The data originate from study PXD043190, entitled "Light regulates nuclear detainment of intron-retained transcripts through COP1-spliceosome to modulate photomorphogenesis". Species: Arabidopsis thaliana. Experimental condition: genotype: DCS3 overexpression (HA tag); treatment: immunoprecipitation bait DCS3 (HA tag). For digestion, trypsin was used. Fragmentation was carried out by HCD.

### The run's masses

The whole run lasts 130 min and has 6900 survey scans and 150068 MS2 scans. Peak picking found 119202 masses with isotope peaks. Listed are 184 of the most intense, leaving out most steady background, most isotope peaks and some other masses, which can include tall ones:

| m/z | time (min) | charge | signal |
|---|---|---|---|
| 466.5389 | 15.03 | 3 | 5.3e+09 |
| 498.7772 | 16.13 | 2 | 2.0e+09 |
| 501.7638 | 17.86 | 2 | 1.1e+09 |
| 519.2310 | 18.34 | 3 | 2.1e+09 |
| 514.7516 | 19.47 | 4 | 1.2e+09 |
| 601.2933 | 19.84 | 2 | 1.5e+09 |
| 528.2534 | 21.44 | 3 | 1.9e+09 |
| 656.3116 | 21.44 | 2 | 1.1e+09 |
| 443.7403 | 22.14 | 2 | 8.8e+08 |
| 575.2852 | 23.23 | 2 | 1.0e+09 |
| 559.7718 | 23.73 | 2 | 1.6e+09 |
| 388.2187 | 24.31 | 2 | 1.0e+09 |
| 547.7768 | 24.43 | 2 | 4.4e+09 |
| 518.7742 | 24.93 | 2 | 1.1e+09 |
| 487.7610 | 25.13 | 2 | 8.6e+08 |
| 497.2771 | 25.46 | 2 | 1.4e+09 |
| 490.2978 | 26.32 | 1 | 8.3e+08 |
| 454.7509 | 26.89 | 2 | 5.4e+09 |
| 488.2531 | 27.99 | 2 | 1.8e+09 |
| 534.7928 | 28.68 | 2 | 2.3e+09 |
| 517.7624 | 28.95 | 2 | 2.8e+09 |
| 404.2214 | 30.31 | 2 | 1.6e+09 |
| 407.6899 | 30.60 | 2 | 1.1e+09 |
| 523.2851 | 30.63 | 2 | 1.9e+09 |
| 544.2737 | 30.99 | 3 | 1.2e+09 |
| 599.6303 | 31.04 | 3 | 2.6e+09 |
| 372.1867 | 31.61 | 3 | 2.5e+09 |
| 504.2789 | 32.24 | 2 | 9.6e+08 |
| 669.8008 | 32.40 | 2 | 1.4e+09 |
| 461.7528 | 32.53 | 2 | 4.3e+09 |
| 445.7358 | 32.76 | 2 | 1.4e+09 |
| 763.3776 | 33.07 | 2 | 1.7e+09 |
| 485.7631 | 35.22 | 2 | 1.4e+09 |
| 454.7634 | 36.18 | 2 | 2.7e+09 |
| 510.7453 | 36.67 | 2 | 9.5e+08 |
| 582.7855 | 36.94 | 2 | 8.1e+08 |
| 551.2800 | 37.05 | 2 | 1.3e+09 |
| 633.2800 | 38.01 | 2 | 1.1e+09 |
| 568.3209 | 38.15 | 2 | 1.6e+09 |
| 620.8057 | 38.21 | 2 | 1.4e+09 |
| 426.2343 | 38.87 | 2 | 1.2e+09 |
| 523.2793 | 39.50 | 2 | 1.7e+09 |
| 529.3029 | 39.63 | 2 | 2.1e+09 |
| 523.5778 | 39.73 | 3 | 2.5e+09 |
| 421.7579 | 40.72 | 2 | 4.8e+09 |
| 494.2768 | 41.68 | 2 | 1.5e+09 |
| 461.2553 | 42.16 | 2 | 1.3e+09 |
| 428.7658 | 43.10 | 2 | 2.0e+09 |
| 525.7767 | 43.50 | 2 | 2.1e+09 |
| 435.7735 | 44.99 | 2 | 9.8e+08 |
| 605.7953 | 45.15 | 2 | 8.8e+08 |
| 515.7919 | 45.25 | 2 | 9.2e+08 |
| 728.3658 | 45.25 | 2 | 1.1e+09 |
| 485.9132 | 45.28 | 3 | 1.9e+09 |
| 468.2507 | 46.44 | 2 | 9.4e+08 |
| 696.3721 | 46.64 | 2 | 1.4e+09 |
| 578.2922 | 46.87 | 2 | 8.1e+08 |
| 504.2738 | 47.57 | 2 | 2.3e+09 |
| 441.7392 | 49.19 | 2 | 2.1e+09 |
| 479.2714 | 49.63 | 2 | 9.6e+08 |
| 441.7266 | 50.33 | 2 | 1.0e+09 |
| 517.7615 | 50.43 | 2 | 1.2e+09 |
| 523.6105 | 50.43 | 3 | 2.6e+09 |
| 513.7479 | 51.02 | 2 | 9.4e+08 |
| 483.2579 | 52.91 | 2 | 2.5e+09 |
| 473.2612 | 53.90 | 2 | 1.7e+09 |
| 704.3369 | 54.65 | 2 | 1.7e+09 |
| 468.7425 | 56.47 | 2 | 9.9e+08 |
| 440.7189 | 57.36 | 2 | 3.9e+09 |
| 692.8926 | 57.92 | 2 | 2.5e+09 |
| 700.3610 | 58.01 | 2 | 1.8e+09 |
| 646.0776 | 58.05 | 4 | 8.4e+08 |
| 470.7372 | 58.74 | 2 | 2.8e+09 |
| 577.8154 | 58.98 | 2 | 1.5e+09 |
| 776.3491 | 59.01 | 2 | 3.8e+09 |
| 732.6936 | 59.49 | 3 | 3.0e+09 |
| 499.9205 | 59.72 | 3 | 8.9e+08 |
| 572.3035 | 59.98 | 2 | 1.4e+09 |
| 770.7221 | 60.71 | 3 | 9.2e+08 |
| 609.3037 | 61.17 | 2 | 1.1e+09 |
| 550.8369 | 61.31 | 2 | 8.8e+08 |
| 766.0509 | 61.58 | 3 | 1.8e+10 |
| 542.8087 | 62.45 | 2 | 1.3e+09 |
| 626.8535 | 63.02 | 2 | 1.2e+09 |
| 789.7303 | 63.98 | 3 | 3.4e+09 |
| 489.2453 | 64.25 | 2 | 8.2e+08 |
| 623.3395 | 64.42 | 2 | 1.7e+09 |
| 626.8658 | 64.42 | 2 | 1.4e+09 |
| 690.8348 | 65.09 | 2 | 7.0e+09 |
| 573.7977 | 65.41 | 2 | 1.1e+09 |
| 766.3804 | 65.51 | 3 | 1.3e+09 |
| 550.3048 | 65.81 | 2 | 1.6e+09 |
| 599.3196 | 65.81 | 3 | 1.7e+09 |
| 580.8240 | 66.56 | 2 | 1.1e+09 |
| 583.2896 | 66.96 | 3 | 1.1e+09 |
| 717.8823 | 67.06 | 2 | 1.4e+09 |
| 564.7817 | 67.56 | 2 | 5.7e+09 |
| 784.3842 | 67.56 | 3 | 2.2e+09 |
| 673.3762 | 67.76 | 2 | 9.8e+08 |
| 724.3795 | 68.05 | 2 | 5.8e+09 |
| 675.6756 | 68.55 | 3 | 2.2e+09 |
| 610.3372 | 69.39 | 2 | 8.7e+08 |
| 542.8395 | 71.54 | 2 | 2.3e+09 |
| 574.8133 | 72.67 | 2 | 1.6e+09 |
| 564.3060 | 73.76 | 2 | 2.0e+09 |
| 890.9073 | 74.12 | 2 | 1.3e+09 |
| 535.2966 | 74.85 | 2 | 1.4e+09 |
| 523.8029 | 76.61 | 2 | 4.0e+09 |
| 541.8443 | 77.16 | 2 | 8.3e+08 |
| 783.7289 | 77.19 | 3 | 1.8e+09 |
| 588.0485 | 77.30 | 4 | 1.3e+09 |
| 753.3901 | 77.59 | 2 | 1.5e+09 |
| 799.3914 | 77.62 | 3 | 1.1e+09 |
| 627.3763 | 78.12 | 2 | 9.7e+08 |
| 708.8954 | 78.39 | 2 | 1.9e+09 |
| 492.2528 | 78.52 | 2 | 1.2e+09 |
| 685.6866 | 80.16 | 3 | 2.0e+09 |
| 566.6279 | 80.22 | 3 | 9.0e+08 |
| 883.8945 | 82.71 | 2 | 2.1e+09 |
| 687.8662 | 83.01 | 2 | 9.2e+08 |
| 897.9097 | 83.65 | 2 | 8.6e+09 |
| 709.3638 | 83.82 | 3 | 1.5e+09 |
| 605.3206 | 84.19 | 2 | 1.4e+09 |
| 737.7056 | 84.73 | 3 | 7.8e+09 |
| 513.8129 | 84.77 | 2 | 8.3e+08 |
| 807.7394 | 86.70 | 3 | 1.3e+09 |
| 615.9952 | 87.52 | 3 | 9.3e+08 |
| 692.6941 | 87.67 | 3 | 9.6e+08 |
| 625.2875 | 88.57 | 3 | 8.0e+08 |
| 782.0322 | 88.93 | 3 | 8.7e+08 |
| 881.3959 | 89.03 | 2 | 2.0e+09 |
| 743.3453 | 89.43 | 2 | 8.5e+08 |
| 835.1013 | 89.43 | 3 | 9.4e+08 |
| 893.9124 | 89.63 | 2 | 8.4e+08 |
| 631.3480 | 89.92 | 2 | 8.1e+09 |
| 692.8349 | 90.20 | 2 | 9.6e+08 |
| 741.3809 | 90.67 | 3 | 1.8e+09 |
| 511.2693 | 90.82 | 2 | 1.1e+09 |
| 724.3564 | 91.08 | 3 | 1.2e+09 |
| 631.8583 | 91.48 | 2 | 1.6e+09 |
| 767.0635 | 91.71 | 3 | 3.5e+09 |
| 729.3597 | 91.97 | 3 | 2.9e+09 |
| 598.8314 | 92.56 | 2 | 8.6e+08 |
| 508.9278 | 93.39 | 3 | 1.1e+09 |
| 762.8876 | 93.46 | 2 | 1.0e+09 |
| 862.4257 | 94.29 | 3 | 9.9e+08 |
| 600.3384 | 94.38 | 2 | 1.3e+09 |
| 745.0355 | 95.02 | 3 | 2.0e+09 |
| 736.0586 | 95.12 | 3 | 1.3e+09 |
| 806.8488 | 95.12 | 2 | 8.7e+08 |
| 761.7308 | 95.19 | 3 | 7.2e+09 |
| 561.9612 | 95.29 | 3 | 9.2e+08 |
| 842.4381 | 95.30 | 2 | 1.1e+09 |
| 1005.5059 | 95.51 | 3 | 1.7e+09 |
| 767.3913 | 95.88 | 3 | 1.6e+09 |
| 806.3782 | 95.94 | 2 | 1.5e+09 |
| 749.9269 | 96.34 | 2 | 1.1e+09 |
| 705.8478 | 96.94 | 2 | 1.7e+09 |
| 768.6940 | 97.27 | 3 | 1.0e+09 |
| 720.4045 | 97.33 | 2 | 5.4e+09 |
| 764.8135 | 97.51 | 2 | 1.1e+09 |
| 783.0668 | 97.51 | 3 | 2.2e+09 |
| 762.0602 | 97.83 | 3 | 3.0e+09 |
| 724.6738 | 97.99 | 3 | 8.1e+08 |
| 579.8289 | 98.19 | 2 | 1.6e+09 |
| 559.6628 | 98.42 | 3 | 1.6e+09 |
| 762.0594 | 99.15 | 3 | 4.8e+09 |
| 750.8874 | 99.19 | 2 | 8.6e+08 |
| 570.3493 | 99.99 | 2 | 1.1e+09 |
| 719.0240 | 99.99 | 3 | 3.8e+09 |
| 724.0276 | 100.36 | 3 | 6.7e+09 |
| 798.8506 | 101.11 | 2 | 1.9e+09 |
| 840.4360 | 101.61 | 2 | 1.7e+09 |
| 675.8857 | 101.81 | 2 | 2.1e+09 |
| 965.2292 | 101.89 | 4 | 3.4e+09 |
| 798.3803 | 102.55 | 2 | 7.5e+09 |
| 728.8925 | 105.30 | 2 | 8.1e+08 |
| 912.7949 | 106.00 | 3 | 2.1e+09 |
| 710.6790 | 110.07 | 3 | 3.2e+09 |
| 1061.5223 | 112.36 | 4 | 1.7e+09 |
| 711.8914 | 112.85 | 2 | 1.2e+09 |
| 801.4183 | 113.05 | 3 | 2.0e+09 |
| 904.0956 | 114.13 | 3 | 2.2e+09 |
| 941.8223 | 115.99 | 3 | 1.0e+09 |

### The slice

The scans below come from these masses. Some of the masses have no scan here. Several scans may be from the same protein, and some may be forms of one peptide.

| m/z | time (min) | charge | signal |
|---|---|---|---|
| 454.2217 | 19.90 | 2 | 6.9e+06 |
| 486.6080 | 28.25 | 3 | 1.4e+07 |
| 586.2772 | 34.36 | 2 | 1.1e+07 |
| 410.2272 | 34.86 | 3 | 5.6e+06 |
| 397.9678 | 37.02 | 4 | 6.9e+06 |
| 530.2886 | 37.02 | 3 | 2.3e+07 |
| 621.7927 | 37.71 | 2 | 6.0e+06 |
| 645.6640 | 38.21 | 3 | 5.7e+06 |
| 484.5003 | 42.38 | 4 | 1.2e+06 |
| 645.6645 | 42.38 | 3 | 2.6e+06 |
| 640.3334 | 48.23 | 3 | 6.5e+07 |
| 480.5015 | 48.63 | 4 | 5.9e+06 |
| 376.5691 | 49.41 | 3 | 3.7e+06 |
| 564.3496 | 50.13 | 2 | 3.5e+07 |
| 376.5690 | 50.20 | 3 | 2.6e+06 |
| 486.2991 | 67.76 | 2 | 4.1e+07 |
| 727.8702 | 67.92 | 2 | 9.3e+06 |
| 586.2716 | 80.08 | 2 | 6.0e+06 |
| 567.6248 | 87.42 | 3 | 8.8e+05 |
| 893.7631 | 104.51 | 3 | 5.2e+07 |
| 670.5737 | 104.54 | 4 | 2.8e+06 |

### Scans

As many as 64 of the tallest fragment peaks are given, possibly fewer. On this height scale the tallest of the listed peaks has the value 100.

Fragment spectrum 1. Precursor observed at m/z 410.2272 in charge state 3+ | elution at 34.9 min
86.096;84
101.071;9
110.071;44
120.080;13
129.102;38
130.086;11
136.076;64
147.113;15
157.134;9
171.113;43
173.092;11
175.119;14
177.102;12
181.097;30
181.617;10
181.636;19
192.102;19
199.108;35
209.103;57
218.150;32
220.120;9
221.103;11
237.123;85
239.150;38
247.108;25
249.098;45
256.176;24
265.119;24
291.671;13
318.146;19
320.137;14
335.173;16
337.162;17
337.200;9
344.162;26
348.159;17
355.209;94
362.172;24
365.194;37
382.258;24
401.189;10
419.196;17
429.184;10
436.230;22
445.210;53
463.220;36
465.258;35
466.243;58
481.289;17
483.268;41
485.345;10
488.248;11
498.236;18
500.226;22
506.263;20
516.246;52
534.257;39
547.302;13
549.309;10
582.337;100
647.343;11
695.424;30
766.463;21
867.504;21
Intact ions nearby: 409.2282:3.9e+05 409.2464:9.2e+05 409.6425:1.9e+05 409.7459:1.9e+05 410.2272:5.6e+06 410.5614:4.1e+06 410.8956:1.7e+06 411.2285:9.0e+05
Call: PTYTAIVQHAK (99%)
From: DExH-box ATP-dependent RNA helicase DExH12 (BRR2A, Q9SYP1) (or a close relative)
Fragment matches: 86.096 = Imm-L/I; 101.071 = Imm-Q; 110.071 = Imm-H; 129.102 = y1-H2O; 130.086 = y1-NH3; 136.076 = Imm-Y; 147.113 = y1; 171.113 = a2; 173.092 = int. TA; 181.097 = b2-H2O; 199.108 = b2; 209.103 = int. HA; 218.150 = y2; 237.123 = int. TY-CO; 247.108 = int. TY-H2O; 265.119 = int. TY; 291.671 = y5++; 337.162 = int. QHA; 337.200 = y3-H2O; 344.162 = b3-H2O; 355.209 = y3; 362.172 = b3; 365.194 = int. VQH; 436.230 = int. VQHA; 445.210 = b4-H2O; 463.220 = b4; 465.258 = y4-H2O; 466.243 = y4-NH3; 483.268 = y4; 506.263 = b9++; 516.246 = b5-H2O; 534.257 = b5; 582.337 = y5; 647.343 = b6; 695.424 = y6; 766.463 = y7; 867.504 = y8

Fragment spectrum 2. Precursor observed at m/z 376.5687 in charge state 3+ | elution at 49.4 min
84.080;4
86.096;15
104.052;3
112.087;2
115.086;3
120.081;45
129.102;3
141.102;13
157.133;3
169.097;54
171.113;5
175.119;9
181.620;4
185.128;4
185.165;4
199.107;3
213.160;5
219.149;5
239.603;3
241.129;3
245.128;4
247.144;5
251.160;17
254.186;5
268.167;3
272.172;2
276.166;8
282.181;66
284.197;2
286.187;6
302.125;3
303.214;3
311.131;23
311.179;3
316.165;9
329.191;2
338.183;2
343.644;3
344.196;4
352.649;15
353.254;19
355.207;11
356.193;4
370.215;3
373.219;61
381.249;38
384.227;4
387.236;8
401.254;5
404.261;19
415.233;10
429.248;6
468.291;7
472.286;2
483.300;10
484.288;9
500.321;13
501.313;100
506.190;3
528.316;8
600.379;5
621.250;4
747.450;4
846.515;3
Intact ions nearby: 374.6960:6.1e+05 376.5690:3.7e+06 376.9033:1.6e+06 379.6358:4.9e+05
Call: PAIVFVPTRK (99%)
From: DExH-box ATP-dependent RNA helicase DExH12 (BRR2A, Q9SYP1) (or a close relative)
Fragment matches: 84.080 = Imm-K-NH3; 86.096 = Imm-L/I; 112.087 = Imm-R-NH3; 120.081 = Imm-F; 129.102 = y1-H2O; 141.102 = a2; 157.133 = int. AI-CO; 169.097 = b2; 171.113 = int. PT-CO; 185.128 = int. AI; 185.165 = int. IV-CO; 199.107 = int. PT; 213.160 = int. IV; 219.149 = int. VF-CO; 247.144 = int. VF; 251.160 = y4++; 254.186 = a3; 282.181 = b3; 284.197 = int. AIV; 286.187 = y2-NH3; 303.214 = y2; 344.196 = int. FVP; 353.254 = a4; 355.207 = int. PTR; 381.249 = b4; 387.236 = y3-NH3; 404.261 = y3; 483.300 = y4-H2O; 484.288 = y4-NH3; 500.321 = a5; 501.313 = y4; 528.316 = b5; 600.379 = y5; 747.450 = y6; 846.515 = y7

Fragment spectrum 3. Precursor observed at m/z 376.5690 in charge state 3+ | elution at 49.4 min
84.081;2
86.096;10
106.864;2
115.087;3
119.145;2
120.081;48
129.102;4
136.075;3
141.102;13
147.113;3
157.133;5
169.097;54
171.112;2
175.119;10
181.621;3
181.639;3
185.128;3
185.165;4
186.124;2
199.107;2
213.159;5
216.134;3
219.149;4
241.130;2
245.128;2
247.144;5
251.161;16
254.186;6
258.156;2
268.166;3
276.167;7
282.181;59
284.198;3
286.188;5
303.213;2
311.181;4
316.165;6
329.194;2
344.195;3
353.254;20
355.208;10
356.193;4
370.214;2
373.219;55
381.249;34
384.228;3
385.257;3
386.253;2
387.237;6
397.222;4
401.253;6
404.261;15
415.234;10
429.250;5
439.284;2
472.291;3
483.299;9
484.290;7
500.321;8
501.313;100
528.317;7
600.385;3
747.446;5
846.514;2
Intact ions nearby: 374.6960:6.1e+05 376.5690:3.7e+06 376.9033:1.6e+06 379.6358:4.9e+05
The same precursor as scan 2 and at about the same time. Recurring here: scan 2's b5, y2, y3, y4, y4++, y5, y6 and y7.
Call: PAIVFVPTRK (99%)
From: DExH-box ATP-dependent RNA helicase DExH12 (BRR2A, Q9SYP1) (or a close relative)
Fragment matches: 84.081 = Imm-K-NH3; 86.096 = Imm-L/I; 120.081 = Imm-F; 129.102 = y1-H2O; 141.102 = a2; 147.113 = y1; 157.133 = int. AI-CO; 169.097 = b2; 171.112 = int. PT-CO; 185.128 = int. AI; 185.165 = int. IV-CO; 199.107 = int. PT; 213.159 = int. IV; 219.149 = int. VF-CO; 247.144 = int. VF; 251.161 = y4++; 254.186 = a3; 258.156 = int. TR; 282.181 = b3; 284.198 = int. AIV; 286.188 = y2-NH3; 303.213 = y2; 344.195 = int. FVP; 353.254 = a4; 355.208 = int. PTR; 381.249 = b4; 386.253 = y3-H2O; 387.237 = y3-NH3; 404.261 = y3; 483.299 = y4-H2O; 484.290 = y4-NH3; 500.321 = a5; 501.313 = y4; 528.317 = b5; 600.385 = y5; 747.446 = y6; 846.514 = y7

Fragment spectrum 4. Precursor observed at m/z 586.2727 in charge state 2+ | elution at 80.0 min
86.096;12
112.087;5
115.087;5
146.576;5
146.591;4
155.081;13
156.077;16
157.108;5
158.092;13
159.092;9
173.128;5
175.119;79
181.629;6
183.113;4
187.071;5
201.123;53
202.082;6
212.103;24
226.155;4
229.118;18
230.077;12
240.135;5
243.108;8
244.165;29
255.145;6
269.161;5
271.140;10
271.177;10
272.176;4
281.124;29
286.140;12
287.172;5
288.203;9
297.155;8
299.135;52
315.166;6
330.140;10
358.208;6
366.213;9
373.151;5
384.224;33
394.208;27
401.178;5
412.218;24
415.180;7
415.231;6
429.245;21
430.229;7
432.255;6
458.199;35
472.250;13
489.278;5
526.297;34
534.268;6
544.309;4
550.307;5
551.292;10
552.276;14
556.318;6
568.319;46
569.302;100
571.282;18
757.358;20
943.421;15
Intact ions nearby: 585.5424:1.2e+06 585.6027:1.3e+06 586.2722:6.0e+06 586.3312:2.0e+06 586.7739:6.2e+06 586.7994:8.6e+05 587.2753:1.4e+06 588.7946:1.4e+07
Call: DLGEWIGASSH (99%)
From: DExH-box ATP-dependent RNA helicase DExH12 (BRR2A, Q9SYP1)
Fragment matches: 86.096 = Imm-L/I; 156.077 = y1; 159.092 = Imm-W; 201.123 = a2; 229.118 = b2; 243.108 = y2; 286.140 = b3; 330.140 = y3; 373.151 = int. GEW; 401.178 = y4; 415.180 = b4; 458.199 = y5; 571.282 = y6; 757.358 = y7; 943.421 = y9

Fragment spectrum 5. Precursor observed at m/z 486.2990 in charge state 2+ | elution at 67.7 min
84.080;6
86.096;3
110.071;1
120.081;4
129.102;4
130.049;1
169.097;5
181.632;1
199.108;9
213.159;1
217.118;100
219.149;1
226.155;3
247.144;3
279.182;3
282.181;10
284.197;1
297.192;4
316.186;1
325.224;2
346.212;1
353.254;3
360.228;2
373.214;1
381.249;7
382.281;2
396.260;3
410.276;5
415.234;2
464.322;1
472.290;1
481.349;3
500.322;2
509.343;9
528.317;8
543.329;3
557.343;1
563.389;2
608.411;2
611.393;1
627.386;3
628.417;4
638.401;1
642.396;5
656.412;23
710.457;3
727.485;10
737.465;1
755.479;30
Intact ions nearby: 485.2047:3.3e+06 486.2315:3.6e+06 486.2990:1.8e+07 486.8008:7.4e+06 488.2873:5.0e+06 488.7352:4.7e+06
Call: KPAIVFVPT (99%)
From: DExH-box ATP-dependent RNA helicase DExH12 (BRR2A, Q9SYP1) (or a close relative)
Fragment matches: 84.080 = Imm-K-NH3; 86.096 = Imm-L/I; 120.081 = Imm-F; 169.097 = int. PA; 199.108 = y2-H2O; 213.159 = int. IV; 217.118 = y2; 219.149 = int. VF-CO; 226.155 = b2; 247.144 = int. VF; 279.182 = b3-H2O; 282.181 = int. PAI; 284.197 = int. AIV; 297.192 = b3; 316.186 = y3; 346.212 = int. VFV; 360.228 = int. IVF; 381.249 = int. PAIV; 382.281 = a4; 410.276 = b4; 481.349 = a5; 509.343 = b5; 528.317 = int. PAIVF; 627.386 = int. PAIVFV; 628.417 = a6; 638.401 = b6-H2O; 656.412 = b6; 727.485 = a7; 737.465 = b7-H2O; 755.479 = b7

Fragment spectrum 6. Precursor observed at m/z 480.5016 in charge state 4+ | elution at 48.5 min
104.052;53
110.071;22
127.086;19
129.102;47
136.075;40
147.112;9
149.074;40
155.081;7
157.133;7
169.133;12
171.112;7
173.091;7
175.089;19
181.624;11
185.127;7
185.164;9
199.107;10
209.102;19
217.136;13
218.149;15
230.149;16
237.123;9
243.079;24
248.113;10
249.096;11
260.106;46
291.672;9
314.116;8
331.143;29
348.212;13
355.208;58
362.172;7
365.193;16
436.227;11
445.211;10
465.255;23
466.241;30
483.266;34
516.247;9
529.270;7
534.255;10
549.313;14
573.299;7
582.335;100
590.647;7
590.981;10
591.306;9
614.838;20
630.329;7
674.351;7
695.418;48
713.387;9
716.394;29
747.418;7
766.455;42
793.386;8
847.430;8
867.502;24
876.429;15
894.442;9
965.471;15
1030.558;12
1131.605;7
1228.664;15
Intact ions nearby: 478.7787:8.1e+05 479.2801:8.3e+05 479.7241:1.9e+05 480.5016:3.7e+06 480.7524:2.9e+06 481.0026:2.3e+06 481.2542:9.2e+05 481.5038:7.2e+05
Compared with scan 1, this peptide measures about 690.32 Da heavier. Recurring here: scan 1's y2, y3, y4, y5, y5++, y6, y7 and y8.
Call: MQAMTKPTYTAIVQHAK (99%)
From: DExH-box ATP-dependent RNA helicase DExH12 (BRR2A, Q9SYP1) (or a close relative)
Fragment matches: 104.052 = Imm-M; 110.071 = Imm-H; 129.102 = y1-H2O; 136.075 = Imm-Y; 147.112 = y1; 155.081 = int. TA-H2O; 157.133 = int. AI-CO; 171.112 = int. PT-CO; 173.091 = int. TA; 185.127 = int. AI; 199.107 = int. PT; 209.102 = int. HA; 218.149 = y2; 230.149 = int. TK; 243.079 = b2-NH3; 260.106 = b2; 291.672 = y5++; 314.116 = b3-NH3; 331.143 = b3; 348.212 = y6++; 355.208 = y3; 362.172 = int. PTY; 365.193 = int. VQH; 436.227 = int. VQHA; 465.255 = y4-H2O; 466.241 = y4-NH3; 483.266 = y4; 534.255 = int. PTYTA; 582.335 = y5; 614.838 = y11++; 695.418 = y6; 766.455 = y7; 867.502 = y8; 1030.558 = y9; 1131.605 = y10; 1228.664 = y11

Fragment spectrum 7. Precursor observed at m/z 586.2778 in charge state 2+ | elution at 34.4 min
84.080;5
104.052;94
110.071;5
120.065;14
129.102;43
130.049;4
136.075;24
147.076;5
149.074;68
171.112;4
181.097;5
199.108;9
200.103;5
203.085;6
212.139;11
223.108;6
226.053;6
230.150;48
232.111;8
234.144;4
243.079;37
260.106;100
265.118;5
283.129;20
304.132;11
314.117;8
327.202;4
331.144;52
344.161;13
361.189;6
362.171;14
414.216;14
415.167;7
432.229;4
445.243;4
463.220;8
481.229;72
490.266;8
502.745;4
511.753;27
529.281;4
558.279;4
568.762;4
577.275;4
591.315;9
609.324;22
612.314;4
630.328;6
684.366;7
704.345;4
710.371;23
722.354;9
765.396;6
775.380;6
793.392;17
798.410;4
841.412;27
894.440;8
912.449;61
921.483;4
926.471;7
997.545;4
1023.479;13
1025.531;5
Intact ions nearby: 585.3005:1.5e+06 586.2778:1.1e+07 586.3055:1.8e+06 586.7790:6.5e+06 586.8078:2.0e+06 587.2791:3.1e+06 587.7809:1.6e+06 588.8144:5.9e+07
Against scan 6, the neutral mass is about 747.44 Da lighter. The peaks in common include scan 6's b2 and b3. Moved by the same mass: that scan's y8 to 120.065 (y1 here), y9 to 283.129 (y2 here), y11 to 481.229 (y4 here).
Call: MQAMTKPTYT (99%)
From: DExH-box ATP-dependent RNA helicase DExH12 (BRR2A, Q9SYP1) (or a close relative)
Fragment matches: 84.080 = Imm-K-NH3; 104.052 = Imm-M; 120.065 = y1; 136.075 = Imm-Y; 171.112 = int. PT-CO; 181.097 = int. PT-H2O; 199.108 = int. PT; 200.103 = int. QA; 203.085 = int. AM; 212.139 = int. TK-H2O; 230.150 = int. TK; 232.111 = a2; 243.079 = b2-NH3; 260.106 = b2; 265.118 = y2-H2O; 283.129 = y2; 304.132 = int. AMT; 314.117 = b3-NH3; 327.202 = int. TKP; 331.144 = b3; 344.161 = int. PTY-H2O; 361.189 = int. MTK; 362.171 = int. PTY; 432.229 = int. AMTK; 463.220 = y4-H2O; 481.229 = y4; 490.266 = int. KPTY; 511.753 = y9-H2O++; 577.275 = prec-H2O++; 591.315 = y5-H2O; 609.324 = y5; 710.371 = y6; 841.412 = y7; 894.440 = y8-H2O; 912.449 = y8; 1023.479 = y9-NH3

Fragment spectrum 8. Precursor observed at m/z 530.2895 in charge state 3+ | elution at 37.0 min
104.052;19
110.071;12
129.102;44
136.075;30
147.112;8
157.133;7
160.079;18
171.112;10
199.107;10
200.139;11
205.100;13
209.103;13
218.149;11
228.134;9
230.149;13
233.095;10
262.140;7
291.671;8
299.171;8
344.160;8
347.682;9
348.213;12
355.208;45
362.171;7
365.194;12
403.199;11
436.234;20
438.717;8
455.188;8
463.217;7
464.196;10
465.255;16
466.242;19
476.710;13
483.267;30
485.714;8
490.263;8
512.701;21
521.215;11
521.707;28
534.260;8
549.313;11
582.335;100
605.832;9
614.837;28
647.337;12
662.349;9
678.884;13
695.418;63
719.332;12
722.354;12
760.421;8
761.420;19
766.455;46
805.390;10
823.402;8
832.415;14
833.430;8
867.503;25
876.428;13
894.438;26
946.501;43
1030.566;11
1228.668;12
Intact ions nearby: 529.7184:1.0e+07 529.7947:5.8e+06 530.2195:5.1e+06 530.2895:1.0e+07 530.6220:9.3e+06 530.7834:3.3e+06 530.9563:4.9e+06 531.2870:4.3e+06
Against scan 6, the neutral mass is about 330.13 Da lighter. Shared peaks include scan 6's y5++, y6, y6++, y7, y8, y9, y11 and y11++.
Call: MTKPTYTAIVQHAK (99%)
From: DExH-box ATP-dependent RNA helicase DExH12 (BRR2A, Q9SYP1) (or a close relative)
Fragment matches: 104.052 = Imm-M; 110.071 = Imm-H; 129.102 = y1-H2O; 136.075 = Imm-Y; 147.112 = y1; 171.112 = int. PT-CO; 199.107 = int. PT; 200.139 = y2-H2O; 205.100 = a2; 209.103 = int. HA; 218.149 = y2; 228.134 = int. VQ; 230.149 = int. TK; 233.095 = b2; 291.671 = y5++; 344.160 = b3-NH3; 348.213 = y6++; 355.208 = y3; 362.171 = int. PTY; 365.194 = int. VQH; 403.199 = b7-H2O++; 438.717 = b8-H2O++; 463.217 = int. PTYT; 465.255 = y4-H2O; 466.242 = y4-NH3; 483.267 = y4; 490.263 = int. KPTY; 582.335 = y5; 605.832 = y11-H2O++; 614.837 = y11++; 647.337 = int. PTYTAI; 678.884 = y12++; 695.418 = y6; 722.354 = b6; 766.455 = y7; 805.390 = b7-H2O; 823.402 = b7; 867.503 = y8; 876.428 = b8-H2O; 894.438 = b8; 1030.566 = y9; 1228.668 = y11

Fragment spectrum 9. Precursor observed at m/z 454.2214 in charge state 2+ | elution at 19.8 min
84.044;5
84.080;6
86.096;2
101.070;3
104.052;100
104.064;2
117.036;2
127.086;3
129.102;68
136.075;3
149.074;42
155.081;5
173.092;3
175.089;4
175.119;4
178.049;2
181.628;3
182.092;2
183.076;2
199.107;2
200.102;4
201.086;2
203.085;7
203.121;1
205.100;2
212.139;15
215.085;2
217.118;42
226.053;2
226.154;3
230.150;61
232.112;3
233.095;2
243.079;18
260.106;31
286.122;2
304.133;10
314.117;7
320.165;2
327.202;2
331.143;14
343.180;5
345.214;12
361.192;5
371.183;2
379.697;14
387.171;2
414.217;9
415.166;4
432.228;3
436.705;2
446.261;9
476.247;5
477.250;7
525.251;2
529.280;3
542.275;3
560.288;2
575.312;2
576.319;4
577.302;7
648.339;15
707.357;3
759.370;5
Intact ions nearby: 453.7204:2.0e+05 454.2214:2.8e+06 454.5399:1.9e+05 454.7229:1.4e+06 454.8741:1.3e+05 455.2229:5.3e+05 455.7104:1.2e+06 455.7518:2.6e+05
Against scan 7, this peptide measures about 264.11 Da lighter. Shared peaks include scan 7's b2 and b3. Shifted by that mass: scan 7's y4 to 217.118 (y2 here), y5 to 345.214 (y3 here), y6 to 446.261 (y4 here), y7 to 577.302 (y5 here), y8 to 648.339 (y6 here).
Call: MQAMTKPT (99%)
From: DExH-box ATP-dependent RNA helicase DExH12 (BRR2A, Q9SYP1) (or a close relative)
Fragment matches: 84.044 = Imm-Q-NH3; 84.080 = Imm-K-NH3; 101.070 = Imm-Q; 104.052 = Imm-M; 175.089 = int. AM-CO; 199.107 = y2-H2O; 200.102 = int. QA; 203.085 = int. AM; 205.100 = int. MT-CO; 212.139 = int. TK-H2O; 215.085 = int. MT-H2O; 217.118 = y2; 226.154 = int. KP; 230.150 = int. TK; 232.112 = a2; 233.095 = int. MT; 243.079 = b2-NH3; 260.106 = b2; 286.122 = int. AMT-H2O; 304.133 = int. AMT; 314.117 = b3-NH3; 327.202 = y3-H2O; 331.143 = b3; 343.180 = int. MTK-H2O; 345.214 = y3; 361.192 = int. MTK; 379.697 = y7-H2O++; 432.228 = int. AMTK; 446.261 = y4; 577.302 = y5; 648.339 = y6; 759.370 = y7-NH3

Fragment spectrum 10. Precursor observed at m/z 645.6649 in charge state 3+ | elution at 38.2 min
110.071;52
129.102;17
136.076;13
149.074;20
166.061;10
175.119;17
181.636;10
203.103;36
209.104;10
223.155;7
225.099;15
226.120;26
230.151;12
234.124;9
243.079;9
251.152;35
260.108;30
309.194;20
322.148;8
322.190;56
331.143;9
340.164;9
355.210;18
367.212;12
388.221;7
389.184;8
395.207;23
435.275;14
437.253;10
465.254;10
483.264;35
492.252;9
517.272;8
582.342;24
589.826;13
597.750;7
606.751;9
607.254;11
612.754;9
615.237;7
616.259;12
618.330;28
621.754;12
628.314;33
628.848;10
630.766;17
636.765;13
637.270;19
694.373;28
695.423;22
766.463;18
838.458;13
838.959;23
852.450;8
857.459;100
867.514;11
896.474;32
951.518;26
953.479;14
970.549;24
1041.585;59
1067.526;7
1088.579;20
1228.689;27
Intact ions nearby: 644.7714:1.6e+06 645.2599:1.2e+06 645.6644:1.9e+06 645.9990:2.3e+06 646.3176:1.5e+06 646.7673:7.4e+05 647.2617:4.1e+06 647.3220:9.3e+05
Against scan 6, the neutral mass is about 16.00 Da heavier. Recurring here: scan 6's b3, y3, y4, y5, y6, y7, y8 and y11.
Call: MQAM[+15.9949]TKPTYTAIVQHAK (99%)
From: DExH-box ATP-dependent RNA helicase DExH12 (BRR2A, Q9SYP1) (or a close relative)
Fragment matches: 110.071 = Imm-H; 129.102 = y1-H2O; 136.076 = Imm-Y; 243.079 = b2-NH3; 260.108 = b2; 331.143 = b3; 355.210 = y3; 483.264 = y4; 582.342 = y5; 695.423 = y6; 766.463 = y7; 838.458 = y15++; 838.959 = y15++ 13C; 867.514 = y8; 1228.689 = y11

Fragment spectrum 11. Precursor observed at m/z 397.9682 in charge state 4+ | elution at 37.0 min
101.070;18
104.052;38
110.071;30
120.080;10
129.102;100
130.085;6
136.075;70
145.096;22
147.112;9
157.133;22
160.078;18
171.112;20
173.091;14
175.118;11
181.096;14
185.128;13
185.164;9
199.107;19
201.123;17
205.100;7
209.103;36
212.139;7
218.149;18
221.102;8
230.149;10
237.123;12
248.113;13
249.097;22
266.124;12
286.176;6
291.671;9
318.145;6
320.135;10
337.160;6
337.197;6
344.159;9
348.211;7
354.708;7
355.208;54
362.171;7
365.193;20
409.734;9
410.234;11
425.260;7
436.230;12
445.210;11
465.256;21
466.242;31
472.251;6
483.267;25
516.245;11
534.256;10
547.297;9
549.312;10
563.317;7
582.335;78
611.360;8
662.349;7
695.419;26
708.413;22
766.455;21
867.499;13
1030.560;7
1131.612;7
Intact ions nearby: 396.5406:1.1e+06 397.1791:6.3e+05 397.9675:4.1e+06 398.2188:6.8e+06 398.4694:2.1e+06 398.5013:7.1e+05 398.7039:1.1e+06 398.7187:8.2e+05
The same neutral mass as scan 8, in a different charge state and at about the same time. Shared peaks include that scan's y4, y5, y5++, y6, y6++, y7, y8 and y9.
Call: MTKPTYTAIVQHAK (99%)
From: DExH-box ATP-dependent RNA helicase DExH12 (BRR2A, Q9SYP1) (or a close relative)
Fragment matches: 101.070 = Imm-Q; 104.052 = Imm-M; 110.071 = Imm-H; 129.102 = y1-H2O; 130.085 = y1-NH3; 136.075 = Imm-Y; 145.096 = int. TA-CO; 147.112 = y1; 157.133 = int. AI-CO; 171.112 = int. PT-CO; 173.091 = int. TA; 181.096 = b3++; 185.128 = int. AI; 199.107 = int. PT; 201.123 = y2-NH3; 205.100 = a2; 209.103 = int. HA; 212.139 = int. TK-H2O; 218.149 = y2; 230.149 = int. TK; 266.124 = int. QH; 286.176 = int. TAI; 291.671 = y5++; 337.160 = int. QHA; 337.197 = y3-H2O; 344.159 = b3-NH3; 348.211 = y6++; 355.208 = y3; 362.171 = int. PTY; 365.193 = int. VQH; 436.230 = int. VQHA; 465.256 = y4-H2O; 466.242 = y4-NH3; 483.267 = y4; 534.256 = int. PTYTA; 582.335 = y5; 695.419 = y6; 766.455 = y7; 867.499 = y8; 1030.560 = y9; 1131.612 = y10

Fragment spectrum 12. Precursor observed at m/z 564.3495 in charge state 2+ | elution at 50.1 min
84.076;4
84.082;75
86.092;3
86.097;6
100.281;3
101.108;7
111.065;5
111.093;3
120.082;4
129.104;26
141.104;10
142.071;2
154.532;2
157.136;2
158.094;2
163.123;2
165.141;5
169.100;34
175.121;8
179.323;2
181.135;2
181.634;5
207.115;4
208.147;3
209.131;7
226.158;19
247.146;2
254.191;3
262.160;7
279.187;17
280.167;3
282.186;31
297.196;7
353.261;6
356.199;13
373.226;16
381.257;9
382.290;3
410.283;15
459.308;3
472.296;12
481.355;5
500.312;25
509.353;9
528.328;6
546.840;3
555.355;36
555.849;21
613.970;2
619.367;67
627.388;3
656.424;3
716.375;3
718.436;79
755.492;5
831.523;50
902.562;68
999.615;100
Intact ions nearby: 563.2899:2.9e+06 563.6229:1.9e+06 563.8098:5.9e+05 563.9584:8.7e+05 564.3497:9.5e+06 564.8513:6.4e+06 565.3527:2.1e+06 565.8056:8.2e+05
Compared with scan 5, the neutral mass is about 156.10 Da heavier. Recurring here: scan 5's b2, b3, b4, b5, b6 and b7. Moved by the same mass: that scan's y2 to 373.226 (y3 here), y3 to 472.296 (y4 here).
Call: KPAIVFVPTR (99%)
From: DExH-box ATP-dependent RNA helicase DExH12 (BRR2A, Q9SYP1) (or a close relative)
Fragment matches: 84.082 = Imm-K-NH3; 86.097 = Imm-L/I; 101.108 = a1; 120.082 = Imm-F; 141.104 = int. PA-CO; 158.094 = y1-NH3; 169.100 = int. PA; 175.121 = y1; 208.147 = b2-H2O; 209.131 = b2-NH3; 226.158 = b2; 247.146 = int. VF; 279.187 = b3-H2O; 280.167 = b3-NH3; 282.186 = int. PAI; 297.196 = b3; 356.199 = y3-NH3; 373.226 = y3; 381.257 = int. PAIV; 382.290 = a4; 410.283 = b4; 472.296 = y4; 481.355 = a5; 500.312 = y9++; 509.353 = b5; 528.328 = int. PAIVF; 555.355 = prec-H2O++; 555.849 = prec-NH3++; 619.367 = y5; 656.424 = b6; 718.436 = y6; 755.492 = b7; 831.523 = y7; 902.562 = y8; 999.615 = y9

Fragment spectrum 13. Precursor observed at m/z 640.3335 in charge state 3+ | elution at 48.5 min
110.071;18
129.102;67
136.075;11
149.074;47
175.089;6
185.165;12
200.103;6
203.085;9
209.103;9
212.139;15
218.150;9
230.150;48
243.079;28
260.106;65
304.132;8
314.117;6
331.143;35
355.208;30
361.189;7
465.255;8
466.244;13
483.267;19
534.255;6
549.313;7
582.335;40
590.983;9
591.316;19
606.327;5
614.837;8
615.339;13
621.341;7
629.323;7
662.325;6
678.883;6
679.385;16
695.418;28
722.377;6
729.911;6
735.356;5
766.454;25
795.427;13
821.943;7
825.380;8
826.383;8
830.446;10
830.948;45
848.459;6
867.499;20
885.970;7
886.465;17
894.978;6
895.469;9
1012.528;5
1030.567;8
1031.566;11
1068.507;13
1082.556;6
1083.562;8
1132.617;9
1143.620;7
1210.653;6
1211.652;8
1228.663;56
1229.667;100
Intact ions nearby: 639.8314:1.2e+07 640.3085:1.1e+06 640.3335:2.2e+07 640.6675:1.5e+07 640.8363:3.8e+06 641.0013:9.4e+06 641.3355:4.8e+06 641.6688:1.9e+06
The same neutral mass as scan 6, in a different charge state and at about the same time. Shared peaks include that scan's y4, y5, y6, y7, y8, y9, y11 and y11++.
Call: MQAMTKPTYTAIVQHAK (99%)
From: DExH-box ATP-dependent RNA helicase DExH12 (BRR2A, Q9SYP1) (or a close relative)
Fragment matches: 110.071 = Imm-H; 129.102 = y1-H2O; 136.075 = Imm-Y; 175.089 = int. AM-CO; 200.103 = int. QA; 203.085 = int. AM; 209.103 = int. HA; 212.139 = int. TK-H2O; 218.150 = y2; 230.150 = int. TK; 243.079 = b2-NH3; 260.106 = b2; 304.132 = int. AMT; 314.117 = b3-NH3; 331.143 = b3; 355.208 = y3; 361.189 = int. MTK; 465.255 = y4-H2O; 466.244 = y4-NH3; 483.267 = y4; 534.255 = int. PTYTA; 582.335 = y5; 606.327 = y11-NH3++; 614.837 = y11++; 678.883 = y12++; 695.418 = y6; 766.454 = y7; 830.446 = y15++; 867.499 = y8; 885.970 = y16-NH3++; 1030.567 = y9; 1031.566 = y9 13C; 1210.653 = y11-H2O; 1211.652 = y11-H2O 13C; 1228.663 = y11

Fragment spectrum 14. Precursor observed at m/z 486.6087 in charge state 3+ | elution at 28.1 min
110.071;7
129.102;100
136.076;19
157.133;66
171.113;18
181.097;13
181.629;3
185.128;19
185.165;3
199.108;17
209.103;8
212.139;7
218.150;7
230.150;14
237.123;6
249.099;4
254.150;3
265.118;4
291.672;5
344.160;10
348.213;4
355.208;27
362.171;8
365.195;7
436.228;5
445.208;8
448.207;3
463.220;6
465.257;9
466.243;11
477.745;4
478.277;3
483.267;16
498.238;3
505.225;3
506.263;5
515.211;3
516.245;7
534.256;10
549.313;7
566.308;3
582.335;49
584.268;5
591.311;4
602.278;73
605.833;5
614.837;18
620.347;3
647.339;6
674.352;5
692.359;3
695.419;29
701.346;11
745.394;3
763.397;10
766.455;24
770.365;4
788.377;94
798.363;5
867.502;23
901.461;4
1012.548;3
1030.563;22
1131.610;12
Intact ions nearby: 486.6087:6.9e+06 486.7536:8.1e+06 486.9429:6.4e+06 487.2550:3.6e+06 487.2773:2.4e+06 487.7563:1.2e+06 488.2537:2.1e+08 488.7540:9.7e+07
Against scan 11, this peptide measures about 131.04 Da lighter. Shared peaks include scan 11's y5, y5++, y6, y6++, y7, y8, y9 and y10.
Call: TKPTYTAIVQHAK (99%)
From: DExH-box ATP-dependent RNA helicase DExH12 (BRR2A, Q9SYP1) (or a close relative)
Fragment matches: 110.071 = Imm-H; 129.102 = y1-H2O; 136.076 = Imm-Y; 212.139 = b2-H2O; 218.150 = y2; 230.150 = b2; 291.672 = y5++; 344.160 = int. PTY-H2O; 348.213 = y6++; 355.208 = y3; 362.171 = int. PTY; 365.195 = int. VQH; 436.228 = int. VQHA; 463.220 = int. PTYT; 465.257 = y4-H2O; 466.243 = y4-NH3; 478.277 = int. IVQH; 483.267 = y4; 534.256 = int. PTYTA; 566.308 = y10++; 582.335 = y5; 591.311 = b5; 605.833 = y11-H2O++; 614.837 = y11++; 647.339 = int. PTYTAI; 674.352 = b6-H2O; 692.359 = b6; 695.419 = y6; 745.394 = b7-H2O; 763.397 = b7; 766.455 = y7; 867.502 = y8; 1012.548 = y9-H2O; 1030.563 = y9; 1131.610 = y10

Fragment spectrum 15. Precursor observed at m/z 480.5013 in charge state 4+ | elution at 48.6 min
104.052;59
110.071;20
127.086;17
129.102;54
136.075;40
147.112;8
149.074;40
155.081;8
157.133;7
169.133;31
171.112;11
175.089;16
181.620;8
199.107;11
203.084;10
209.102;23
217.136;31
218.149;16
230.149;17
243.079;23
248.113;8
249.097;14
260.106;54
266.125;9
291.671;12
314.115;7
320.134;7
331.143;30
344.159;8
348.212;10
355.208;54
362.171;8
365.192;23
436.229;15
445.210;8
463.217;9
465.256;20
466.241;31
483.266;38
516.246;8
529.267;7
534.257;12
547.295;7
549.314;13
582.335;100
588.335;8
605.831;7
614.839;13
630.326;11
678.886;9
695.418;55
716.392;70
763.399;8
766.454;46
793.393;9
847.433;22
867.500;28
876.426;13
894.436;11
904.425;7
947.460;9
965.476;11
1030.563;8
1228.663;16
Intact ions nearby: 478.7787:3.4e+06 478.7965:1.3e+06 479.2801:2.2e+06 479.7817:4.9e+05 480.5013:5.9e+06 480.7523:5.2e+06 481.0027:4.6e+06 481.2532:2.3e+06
Same precursor as scan 6 and at about the same time. The peaks in common include scan 6's y5++, y6, y6++, y7, y8, y9, y11 and y11++.
Call: MQAMTKPTYTAIVQHAK (99%)
From: DExH-box ATP-dependent RNA helicase DExH12 (BRR2A, Q9SYP1) (or a close relative)
Fragment matches: 104.052 = Imm-M; 110.071 = Imm-H; 129.102 = y1-H2O; 136.075 = Imm-Y; 147.112 = y1; 171.112 = int. PT-CO; 175.089 = int. AM-CO; 199.107 = int. PT; 203.084 = int. AM; 209.102 = int. HA; 218.149 = y2; 230.149 = int. TK; 243.079 = b2-NH3; 260.106 = b2; 266.125 = int. QH; 291.671 = y5++; 314.115 = b3-NH3; 331.143 = b3; 344.159 = int. PTY-H2O; 348.212 = y6++; 355.208 = y3; 362.171 = int. PTY; 365.192 = int. VQH; 436.229 = int. VQHA; 463.217 = int. PTYT; 465.256 = y4-H2O; 466.241 = y4-NH3; 483.266 = y4; 534.257 = int. PTYTA; 582.335 = y5; 605.831 = y11-H2O++; 614.839 = y11++; 678.886 = y12++; 695.418 = y6; 766.454 = y7; 867.500 = y8; 1030.563 = y9; 1228.663 = y11

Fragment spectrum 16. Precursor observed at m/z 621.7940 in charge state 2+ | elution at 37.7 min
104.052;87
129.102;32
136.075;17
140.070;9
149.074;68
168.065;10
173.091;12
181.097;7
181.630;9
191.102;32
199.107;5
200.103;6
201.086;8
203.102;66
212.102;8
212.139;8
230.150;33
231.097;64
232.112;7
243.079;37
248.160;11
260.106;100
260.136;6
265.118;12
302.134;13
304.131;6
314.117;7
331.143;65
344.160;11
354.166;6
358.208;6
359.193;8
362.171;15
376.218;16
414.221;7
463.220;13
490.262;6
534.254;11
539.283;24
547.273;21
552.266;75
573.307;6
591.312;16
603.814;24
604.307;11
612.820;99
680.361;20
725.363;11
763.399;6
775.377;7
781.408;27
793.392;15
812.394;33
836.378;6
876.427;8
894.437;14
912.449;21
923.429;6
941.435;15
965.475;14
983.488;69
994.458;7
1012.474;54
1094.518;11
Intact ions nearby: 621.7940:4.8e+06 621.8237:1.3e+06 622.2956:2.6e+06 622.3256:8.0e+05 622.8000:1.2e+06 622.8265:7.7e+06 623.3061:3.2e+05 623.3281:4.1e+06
Compared with scan 7, this peptide measures about 71.03 Da heavier. Recurring here: scan 7's b2 and b3. Moved by the same mass: scan 7's y1 to 191.102 (y2 here), y2 to 354.166 (y3 here), y4 to 552.266 (y5 here), y5 to 680.361 (y6 here), y6 to 781.408 (y7 here).
Call: MQAMTKPTYTA (99%)
From: DExH-box ATP-dependent RNA helicase DExH12 (BRR2A, Q9SYP1) (or a close relative)
Fragment matches: 104.052 = Imm-M; 136.075 = Imm-Y; 173.091 = y2-H2O; 181.097 = int. PT-H2O; 191.102 = y2; 199.107 = int. PT; 200.103 = int. QA; 212.139 = int. TK-H2O; 230.150 = int. TK; 232.112 = a2; 243.079 = b2-NH3; 260.106 = b2; 265.118 = int. TY; 304.131 = int. AMT; 314.117 = b3-NH3; 331.143 = b3; 344.160 = int. PTY-H2O; 354.166 = y3; 362.171 = int. PTY; 463.220 = int. PTYT; 490.262 = int. KPTY; 534.254 = y5-H2O; 547.273 = y10-H2O++; 552.266 = y5; 680.361 = y6; 763.399 = y7-H2O; 781.408 = y7; 894.437 = y8-H2O; 912.449 = y8; 965.475 = y9-H2O; 983.488 = y9; 1094.518 = y10-NH3

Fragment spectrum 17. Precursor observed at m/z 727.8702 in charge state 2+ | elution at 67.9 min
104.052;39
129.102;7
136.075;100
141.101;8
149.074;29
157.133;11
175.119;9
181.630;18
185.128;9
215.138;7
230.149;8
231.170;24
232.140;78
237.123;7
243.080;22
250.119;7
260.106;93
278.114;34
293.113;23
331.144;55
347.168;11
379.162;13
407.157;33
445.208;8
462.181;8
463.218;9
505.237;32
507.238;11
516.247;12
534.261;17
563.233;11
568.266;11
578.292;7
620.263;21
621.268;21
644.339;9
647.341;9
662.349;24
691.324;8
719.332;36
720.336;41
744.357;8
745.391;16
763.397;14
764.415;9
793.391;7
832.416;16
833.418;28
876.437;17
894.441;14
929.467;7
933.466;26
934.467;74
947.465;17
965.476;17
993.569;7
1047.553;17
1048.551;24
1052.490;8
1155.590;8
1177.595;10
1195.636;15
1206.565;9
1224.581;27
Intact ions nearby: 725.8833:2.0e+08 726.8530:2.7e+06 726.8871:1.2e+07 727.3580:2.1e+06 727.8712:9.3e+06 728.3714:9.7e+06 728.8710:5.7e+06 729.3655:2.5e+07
Against scan 16, the neutral mass is about 212.15 Da heavier. Shared peaks include scan 16's b2 and b3. Shifted by that mass: scan 16's y5 to 764.415 (y7 here), y7 to 993.569 (y9 here), y9 to 1195.636 (y11 here).
Call: MQAMTKPTYTAIV (99%)
From: DExH-box ATP-dependent RNA helicase DExH12 (BRR2A, Q9SYP1) (or a close relative)
Fragment matches: 104.052 = Imm-M; 136.075 = Imm-Y; 231.170 = y2; 243.080 = b2-NH3; 260.106 = b2; 331.144 = b3; 462.181 = b4; 463.218 = int. PTYT; 563.233 = b5; 568.266 = b10-H2O++; 647.341 = int. PTYTAI; 662.349 = y12++; 691.324 = b6; 764.415 = y7; 993.569 = y9; 1052.490 = b9; 1195.636 = y11; 1206.565 = b11-H2O; 1224.581 = b11

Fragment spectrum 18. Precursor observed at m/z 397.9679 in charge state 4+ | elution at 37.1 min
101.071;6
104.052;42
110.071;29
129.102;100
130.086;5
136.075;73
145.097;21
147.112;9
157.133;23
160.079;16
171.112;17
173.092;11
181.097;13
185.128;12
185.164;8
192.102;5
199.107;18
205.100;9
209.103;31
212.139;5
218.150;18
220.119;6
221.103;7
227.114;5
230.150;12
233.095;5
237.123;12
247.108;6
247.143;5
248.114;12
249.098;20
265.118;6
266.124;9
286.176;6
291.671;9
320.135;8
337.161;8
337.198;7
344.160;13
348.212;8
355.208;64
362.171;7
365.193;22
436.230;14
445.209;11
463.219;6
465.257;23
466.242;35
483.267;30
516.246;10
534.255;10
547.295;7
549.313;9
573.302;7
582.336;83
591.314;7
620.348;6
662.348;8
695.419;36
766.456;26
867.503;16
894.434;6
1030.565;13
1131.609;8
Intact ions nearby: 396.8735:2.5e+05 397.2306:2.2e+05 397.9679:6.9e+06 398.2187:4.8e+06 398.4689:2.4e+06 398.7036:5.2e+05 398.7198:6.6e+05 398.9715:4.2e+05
Same precursor as scan 11 and at about the same time. Recurring here: that scan's y5, y5++, y6, y6++, y7, y8, y9 and y10.
Call: MTKPTYTAIVQHAK (99%)
From: DExH-box ATP-dependent RNA helicase DExH12 (BRR2A, Q9SYP1) (or a close relative)
Fragment matches: 101.071 = Imm-Q; 104.052 = Imm-M; 110.071 = Imm-H; 129.102 = y1-H2O; 130.086 = y1-NH3; 136.075 = Imm-Y; 145.097 = int. TA-CO; 147.112 = y1; 157.133 = int. AI-CO; 171.112 = int. PT-CO; 173.092 = int. TA; 181.097 = b3++; 185.128 = int. AI; 199.107 = int. PT; 205.100 = a2; 209.103 = int. HA; 212.139 = int. TK-H2O; 218.150 = y2; 230.150 = int. TK; 233.095 = b2; 237.123 = int. TY-CO; 247.108 = int. TY-H2O; 265.118 = int. TY; 266.124 = int. QH; 286.176 = int. TAI; 291.671 = y5++; 337.161 = int. QHA; 337.198 = y3-H2O; 344.160 = b3-NH3; 348.212 = y6++; 355.208 = y3; 362.171 = int. PTY; 365.193 = int. VQH; 436.230 = int. VQHA; 463.219 = int. PTYT; 465.257 = y4-H2O; 466.242 = y4-NH3; 483.267 = y4; 534.255 = int. PTYTA; 582.336 = y5; 695.419 = y6; 766.456 = y7; 867.503 = y8; 894.434 = b8; 1030.565 = y9; 1131.609 = y10

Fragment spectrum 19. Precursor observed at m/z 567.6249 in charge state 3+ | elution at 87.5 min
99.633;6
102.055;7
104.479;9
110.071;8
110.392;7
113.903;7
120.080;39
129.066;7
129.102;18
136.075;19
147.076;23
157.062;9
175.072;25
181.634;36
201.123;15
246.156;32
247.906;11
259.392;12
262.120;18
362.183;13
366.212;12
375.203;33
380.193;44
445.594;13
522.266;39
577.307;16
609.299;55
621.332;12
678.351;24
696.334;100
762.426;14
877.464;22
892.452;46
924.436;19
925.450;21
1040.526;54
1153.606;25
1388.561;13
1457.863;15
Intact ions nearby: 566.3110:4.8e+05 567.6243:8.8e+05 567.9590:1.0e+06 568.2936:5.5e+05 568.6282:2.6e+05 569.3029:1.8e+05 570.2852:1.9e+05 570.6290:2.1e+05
Call: EIHIQGVDISSFEAR (99%)
From: DExH-box ATP-dependent RNA helicase DExH12 (BRR2A, Q9SYP1)
Fragment matches: 102.055 = a1; 110.071 = Imm-H; 120.080 = Imm-F; 147.076 = int. SS-CO; 157.062 = int. SS-H2O; 175.072 = int. SS; 201.123 = int. IS; 246.156 = y2; 362.183 = b3-H2O; 375.203 = y3; 380.193 = b3; 522.266 = y4; 609.299 = y5; 621.332 = b5; 678.351 = b6; 696.334 = y6; 892.452 = b8; 924.436 = y8

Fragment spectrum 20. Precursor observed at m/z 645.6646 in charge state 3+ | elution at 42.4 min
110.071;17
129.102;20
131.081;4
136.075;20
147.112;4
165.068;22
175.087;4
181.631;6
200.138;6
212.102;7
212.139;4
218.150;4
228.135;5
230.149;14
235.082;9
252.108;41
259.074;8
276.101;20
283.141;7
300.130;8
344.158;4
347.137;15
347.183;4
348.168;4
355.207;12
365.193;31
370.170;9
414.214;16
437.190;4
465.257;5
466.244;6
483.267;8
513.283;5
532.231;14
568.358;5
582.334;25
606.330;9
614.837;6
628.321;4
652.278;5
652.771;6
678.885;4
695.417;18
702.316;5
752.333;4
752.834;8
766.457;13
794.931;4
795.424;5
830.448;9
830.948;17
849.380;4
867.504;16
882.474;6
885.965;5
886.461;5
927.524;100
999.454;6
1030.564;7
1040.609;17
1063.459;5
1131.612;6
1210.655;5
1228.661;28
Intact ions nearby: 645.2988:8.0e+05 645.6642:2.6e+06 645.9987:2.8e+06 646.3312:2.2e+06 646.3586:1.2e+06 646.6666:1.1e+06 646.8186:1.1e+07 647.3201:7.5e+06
Same precursor as scan 10, but 4 min later. A modification may sit on another residue here, which would move the fragments between the two sites. Shared peaks include scan 10's y3, y4, y5, y6, y7, y8 and y11.
Call: M[+15.9949]QAMTKPTYTAIVQHAK (99%)
From: DExH-box ATP-dependent RNA helicase DExH12 (BRR2A, Q9SYP1) (or a close relative)
Fragment matches: 110.071 = Imm-H; 129.102 = y1-H2O; 136.075 = Imm-Y; 147.112 = y1; 200.138 = y2-H2O; 212.102 = b2-CH4SO; 218.150 = y2; 259.074 = b2-NH3; 276.101 = b2; 283.141 = b3-CH4SO; 347.137 = b3; 355.207 = y3; 365.193 = int. VQH; 465.257 = y4-H2O; 466.244 = y4-NH3; 483.267 = y4; 582.334 = y5; 614.837 = y11++; 678.885 = y12++; 695.417 = y6; 766.457 = y7; 794.931 = y14++; 830.448 = y15++; 830.948 = y15++ 13C; 867.504 = y8; 885.965 = y16-NH3++; 886.461 = y16-NH3++ 13C; 1030.564 = y9; 1131.612 = y10; 1210.655 = y11-H2O; 1228.661 = y11

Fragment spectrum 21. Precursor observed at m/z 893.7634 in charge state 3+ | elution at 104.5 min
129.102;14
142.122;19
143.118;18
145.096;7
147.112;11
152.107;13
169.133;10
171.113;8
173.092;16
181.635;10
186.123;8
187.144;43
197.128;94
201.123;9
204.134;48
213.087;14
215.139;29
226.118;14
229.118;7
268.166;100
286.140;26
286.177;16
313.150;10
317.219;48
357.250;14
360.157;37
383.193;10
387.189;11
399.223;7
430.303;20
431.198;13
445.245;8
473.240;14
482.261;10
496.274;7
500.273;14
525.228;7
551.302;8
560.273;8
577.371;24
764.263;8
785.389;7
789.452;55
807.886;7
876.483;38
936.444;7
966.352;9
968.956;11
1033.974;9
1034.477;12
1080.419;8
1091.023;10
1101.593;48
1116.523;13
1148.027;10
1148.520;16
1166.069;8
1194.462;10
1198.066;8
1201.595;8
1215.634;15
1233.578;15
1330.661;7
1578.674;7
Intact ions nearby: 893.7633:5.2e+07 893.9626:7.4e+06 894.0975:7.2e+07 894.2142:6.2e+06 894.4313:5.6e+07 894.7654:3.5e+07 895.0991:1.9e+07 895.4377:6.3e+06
Call: LTAVDLMAYSHM[+15.9949]DNPQSPDFLLGK (85%) or LTAVDLM[+15.9949]AYSHMDNPQSPDFLLGK (10%)
The site of the modification is ambiguous.
From: DExH-box ATP-dependent RNA helicase DExH12 (BRR2A, Q9SYP1)
Fragment matches, taking the likeliest candidate: 129.102 = y1-H2O; 143.118 = int. AV-CO; 145.096 = int. TA-CO; 147.112 = y1; 171.113 = int. AV; 173.092 = int. TA; 186.123 = y2-H2O; 187.144 = a2; 197.128 = b2-H2O; 201.123 = int. DL-CO; 204.134 = y2; 213.087 = int. PD; 215.139 = b2; 226.118 = int. PQ; 229.118 = int. DL; 268.166 = b3-H2O; 286.140 = int. AVD; 286.177 = b3; 313.150 = int. PQS; 317.219 = y3; 360.157 = int. DLM; 387.189 = int. TAVD; 399.223 = int. AVDL; 430.303 = y4; 431.198 = int. DLMA; 473.240 = int. PDFL; 482.261 = b5-H2O; 500.273 = b5; 525.228 = int. PQSPD; 551.302 = y10++; 577.371 = y5; 789.452 = y7; 807.886 = y14++; 876.483 = y8; 1033.974 = y18++; 1034.477 = y18++ 13C; 1101.593 = y10; 1148.027 = y20++; 1148.520 = y20++ 13C; 1215.634 = y11; 1330.661 = y12

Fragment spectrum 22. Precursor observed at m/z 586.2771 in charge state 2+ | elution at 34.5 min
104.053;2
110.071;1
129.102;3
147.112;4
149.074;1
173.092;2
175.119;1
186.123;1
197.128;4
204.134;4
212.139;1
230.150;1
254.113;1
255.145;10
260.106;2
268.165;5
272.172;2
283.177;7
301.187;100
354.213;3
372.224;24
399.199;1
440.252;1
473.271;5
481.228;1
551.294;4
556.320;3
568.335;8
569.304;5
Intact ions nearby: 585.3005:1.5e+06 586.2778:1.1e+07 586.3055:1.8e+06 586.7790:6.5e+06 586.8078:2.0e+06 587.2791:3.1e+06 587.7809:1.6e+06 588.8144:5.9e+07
Call: MQAMTKPTYT (55%) or another sequence or form (45%)
From: DExH-box ATP-dependent RNA helicase DExH12 (BRR2A, Q9SYP1) (or a close relative), if the peptide is right
Fragment matches: 104.053 = Imm-M; 260.106 = b2; 481.228 = y4

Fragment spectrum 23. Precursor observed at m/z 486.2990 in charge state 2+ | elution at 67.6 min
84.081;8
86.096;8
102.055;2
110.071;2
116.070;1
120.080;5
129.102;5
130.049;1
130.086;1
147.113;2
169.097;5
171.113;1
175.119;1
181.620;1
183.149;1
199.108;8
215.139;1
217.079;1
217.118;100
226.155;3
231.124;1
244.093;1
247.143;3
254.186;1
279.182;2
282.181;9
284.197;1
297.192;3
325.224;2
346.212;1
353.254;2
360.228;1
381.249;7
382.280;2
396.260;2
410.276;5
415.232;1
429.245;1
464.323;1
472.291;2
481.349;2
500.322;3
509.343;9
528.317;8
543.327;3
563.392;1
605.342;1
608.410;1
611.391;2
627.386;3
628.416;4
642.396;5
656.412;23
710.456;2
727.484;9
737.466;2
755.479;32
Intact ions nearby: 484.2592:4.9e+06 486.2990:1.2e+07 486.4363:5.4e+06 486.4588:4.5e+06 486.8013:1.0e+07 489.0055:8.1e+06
Same precursor as scan 5 and at about the same time. The peaks in common include that scan's b2, b3, b4, b5, b6, b7 and y2.
Call: KPAIVFVPT (99%)
From: DExH-box ATP-dependent RNA helicase DExH12 (BRR2A, Q9SYP1) (or a close relative)
Fragment matches: 84.081 = Imm-K-NH3; 86.096 = Imm-L/I; 102.055 = y1-H2O; 120.080 = Imm-F; 169.097 = int. PA; 199.108 = y2-H2O; 217.118 = y2; 226.155 = b2; 247.143 = int. VF; 279.182 = b3-H2O; 282.181 = int. PAI; 284.197 = int. AIV; 297.192 = b3; 346.212 = int. VFV; 360.228 = int. IVF; 381.249 = int. PAIV; 382.280 = a4; 410.276 = b4; 481.349 = a5; 509.343 = b5; 528.317 = int. PAIVF; 627.386 = int. PAIVFV; 628.416 = a6; 656.412 = b6; 727.484 = a7; 737.466 = b7-H2O; 755.479 = b7

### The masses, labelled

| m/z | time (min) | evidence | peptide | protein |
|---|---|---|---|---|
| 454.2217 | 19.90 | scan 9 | MQAMTKPT | BRR2A (or a close relative) |
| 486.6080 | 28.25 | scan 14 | TKPTYTAIVQHAK | BRR2A (or a close relative) |
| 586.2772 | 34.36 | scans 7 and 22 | MQAMTKPTYT | BRR2A (or a close relative) |
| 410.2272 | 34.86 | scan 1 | PTYTAIVQHAK | BRR2A (or a close relative) |
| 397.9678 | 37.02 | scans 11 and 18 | MTKPTYTAIVQHAK | BRR2A (or a close relative) |
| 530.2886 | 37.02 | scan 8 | MTKPTYTAIVQHAK | BRR2A (or a close relative) |
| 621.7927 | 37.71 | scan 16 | MQAMTKPTYTA | BRR2A (or a close relative) |
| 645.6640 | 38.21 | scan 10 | MQAM[+15.9949]TKPTYTAIVQHAK | BRR2A (or a close relative) |
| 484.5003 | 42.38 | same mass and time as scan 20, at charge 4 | M[+15.9949]QAMTKPTYTAIVQHAK | BRR2A (or a close relative) |
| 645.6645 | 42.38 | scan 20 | M[+15.9949]QAMTKPTYTAIVQHAK | BRR2A (or a close relative) |
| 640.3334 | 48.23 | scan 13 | MQAMTKPTYTAIVQHAK | BRR2A (or a close relative) |
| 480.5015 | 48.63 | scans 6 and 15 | MQAMTKPTYTAIVQHAK | BRR2A (or a close relative) |
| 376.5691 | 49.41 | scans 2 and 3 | PAIVFVPTRK | BRR2A (or a close relative) |
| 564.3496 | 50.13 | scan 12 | KPAIVFVPTR | BRR2A (or a close relative) |
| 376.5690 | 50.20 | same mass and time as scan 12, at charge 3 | KPAIVFVPTR | BRR2A (or a close relative) |
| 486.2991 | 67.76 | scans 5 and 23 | KPAIVFVPT | BRR2A (or a close relative) |
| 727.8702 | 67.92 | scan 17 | MQAMTKPTYTAIV | BRR2A (or a close relative) |
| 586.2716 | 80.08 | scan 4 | DLGEWIGASSH | BRR2A |
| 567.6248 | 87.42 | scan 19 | EIHIQGVDISSFEAR | BRR2A |
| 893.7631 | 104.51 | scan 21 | LTAVDLMAYSHM[+15.9949]DNPQSPDFLLGK (site uncertain) | BRR2A |
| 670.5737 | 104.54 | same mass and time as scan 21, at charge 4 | LTAVDLMAYSHM[+15.9949]DNPQSPDFLLGK (site uncertain) | BRR2A |

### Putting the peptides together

- Scans 1, 2, 3, 4, 5, 6, 7, 8, 9, 10, 11, 12, 13, 14, 15, 16, 17, 18, 19, 20, 21 and 23: 14 peptides of DExH-box ATP-dependent RNA helicase DExH12 (BRR2A, Q9SYP1). These scans cover residues 1524-1534, 1549-1580, 1583-1593 and 1597-1620 of its 2171 residues. 11 of the peptides could also come from a close relative. Scan 22 may belong here too.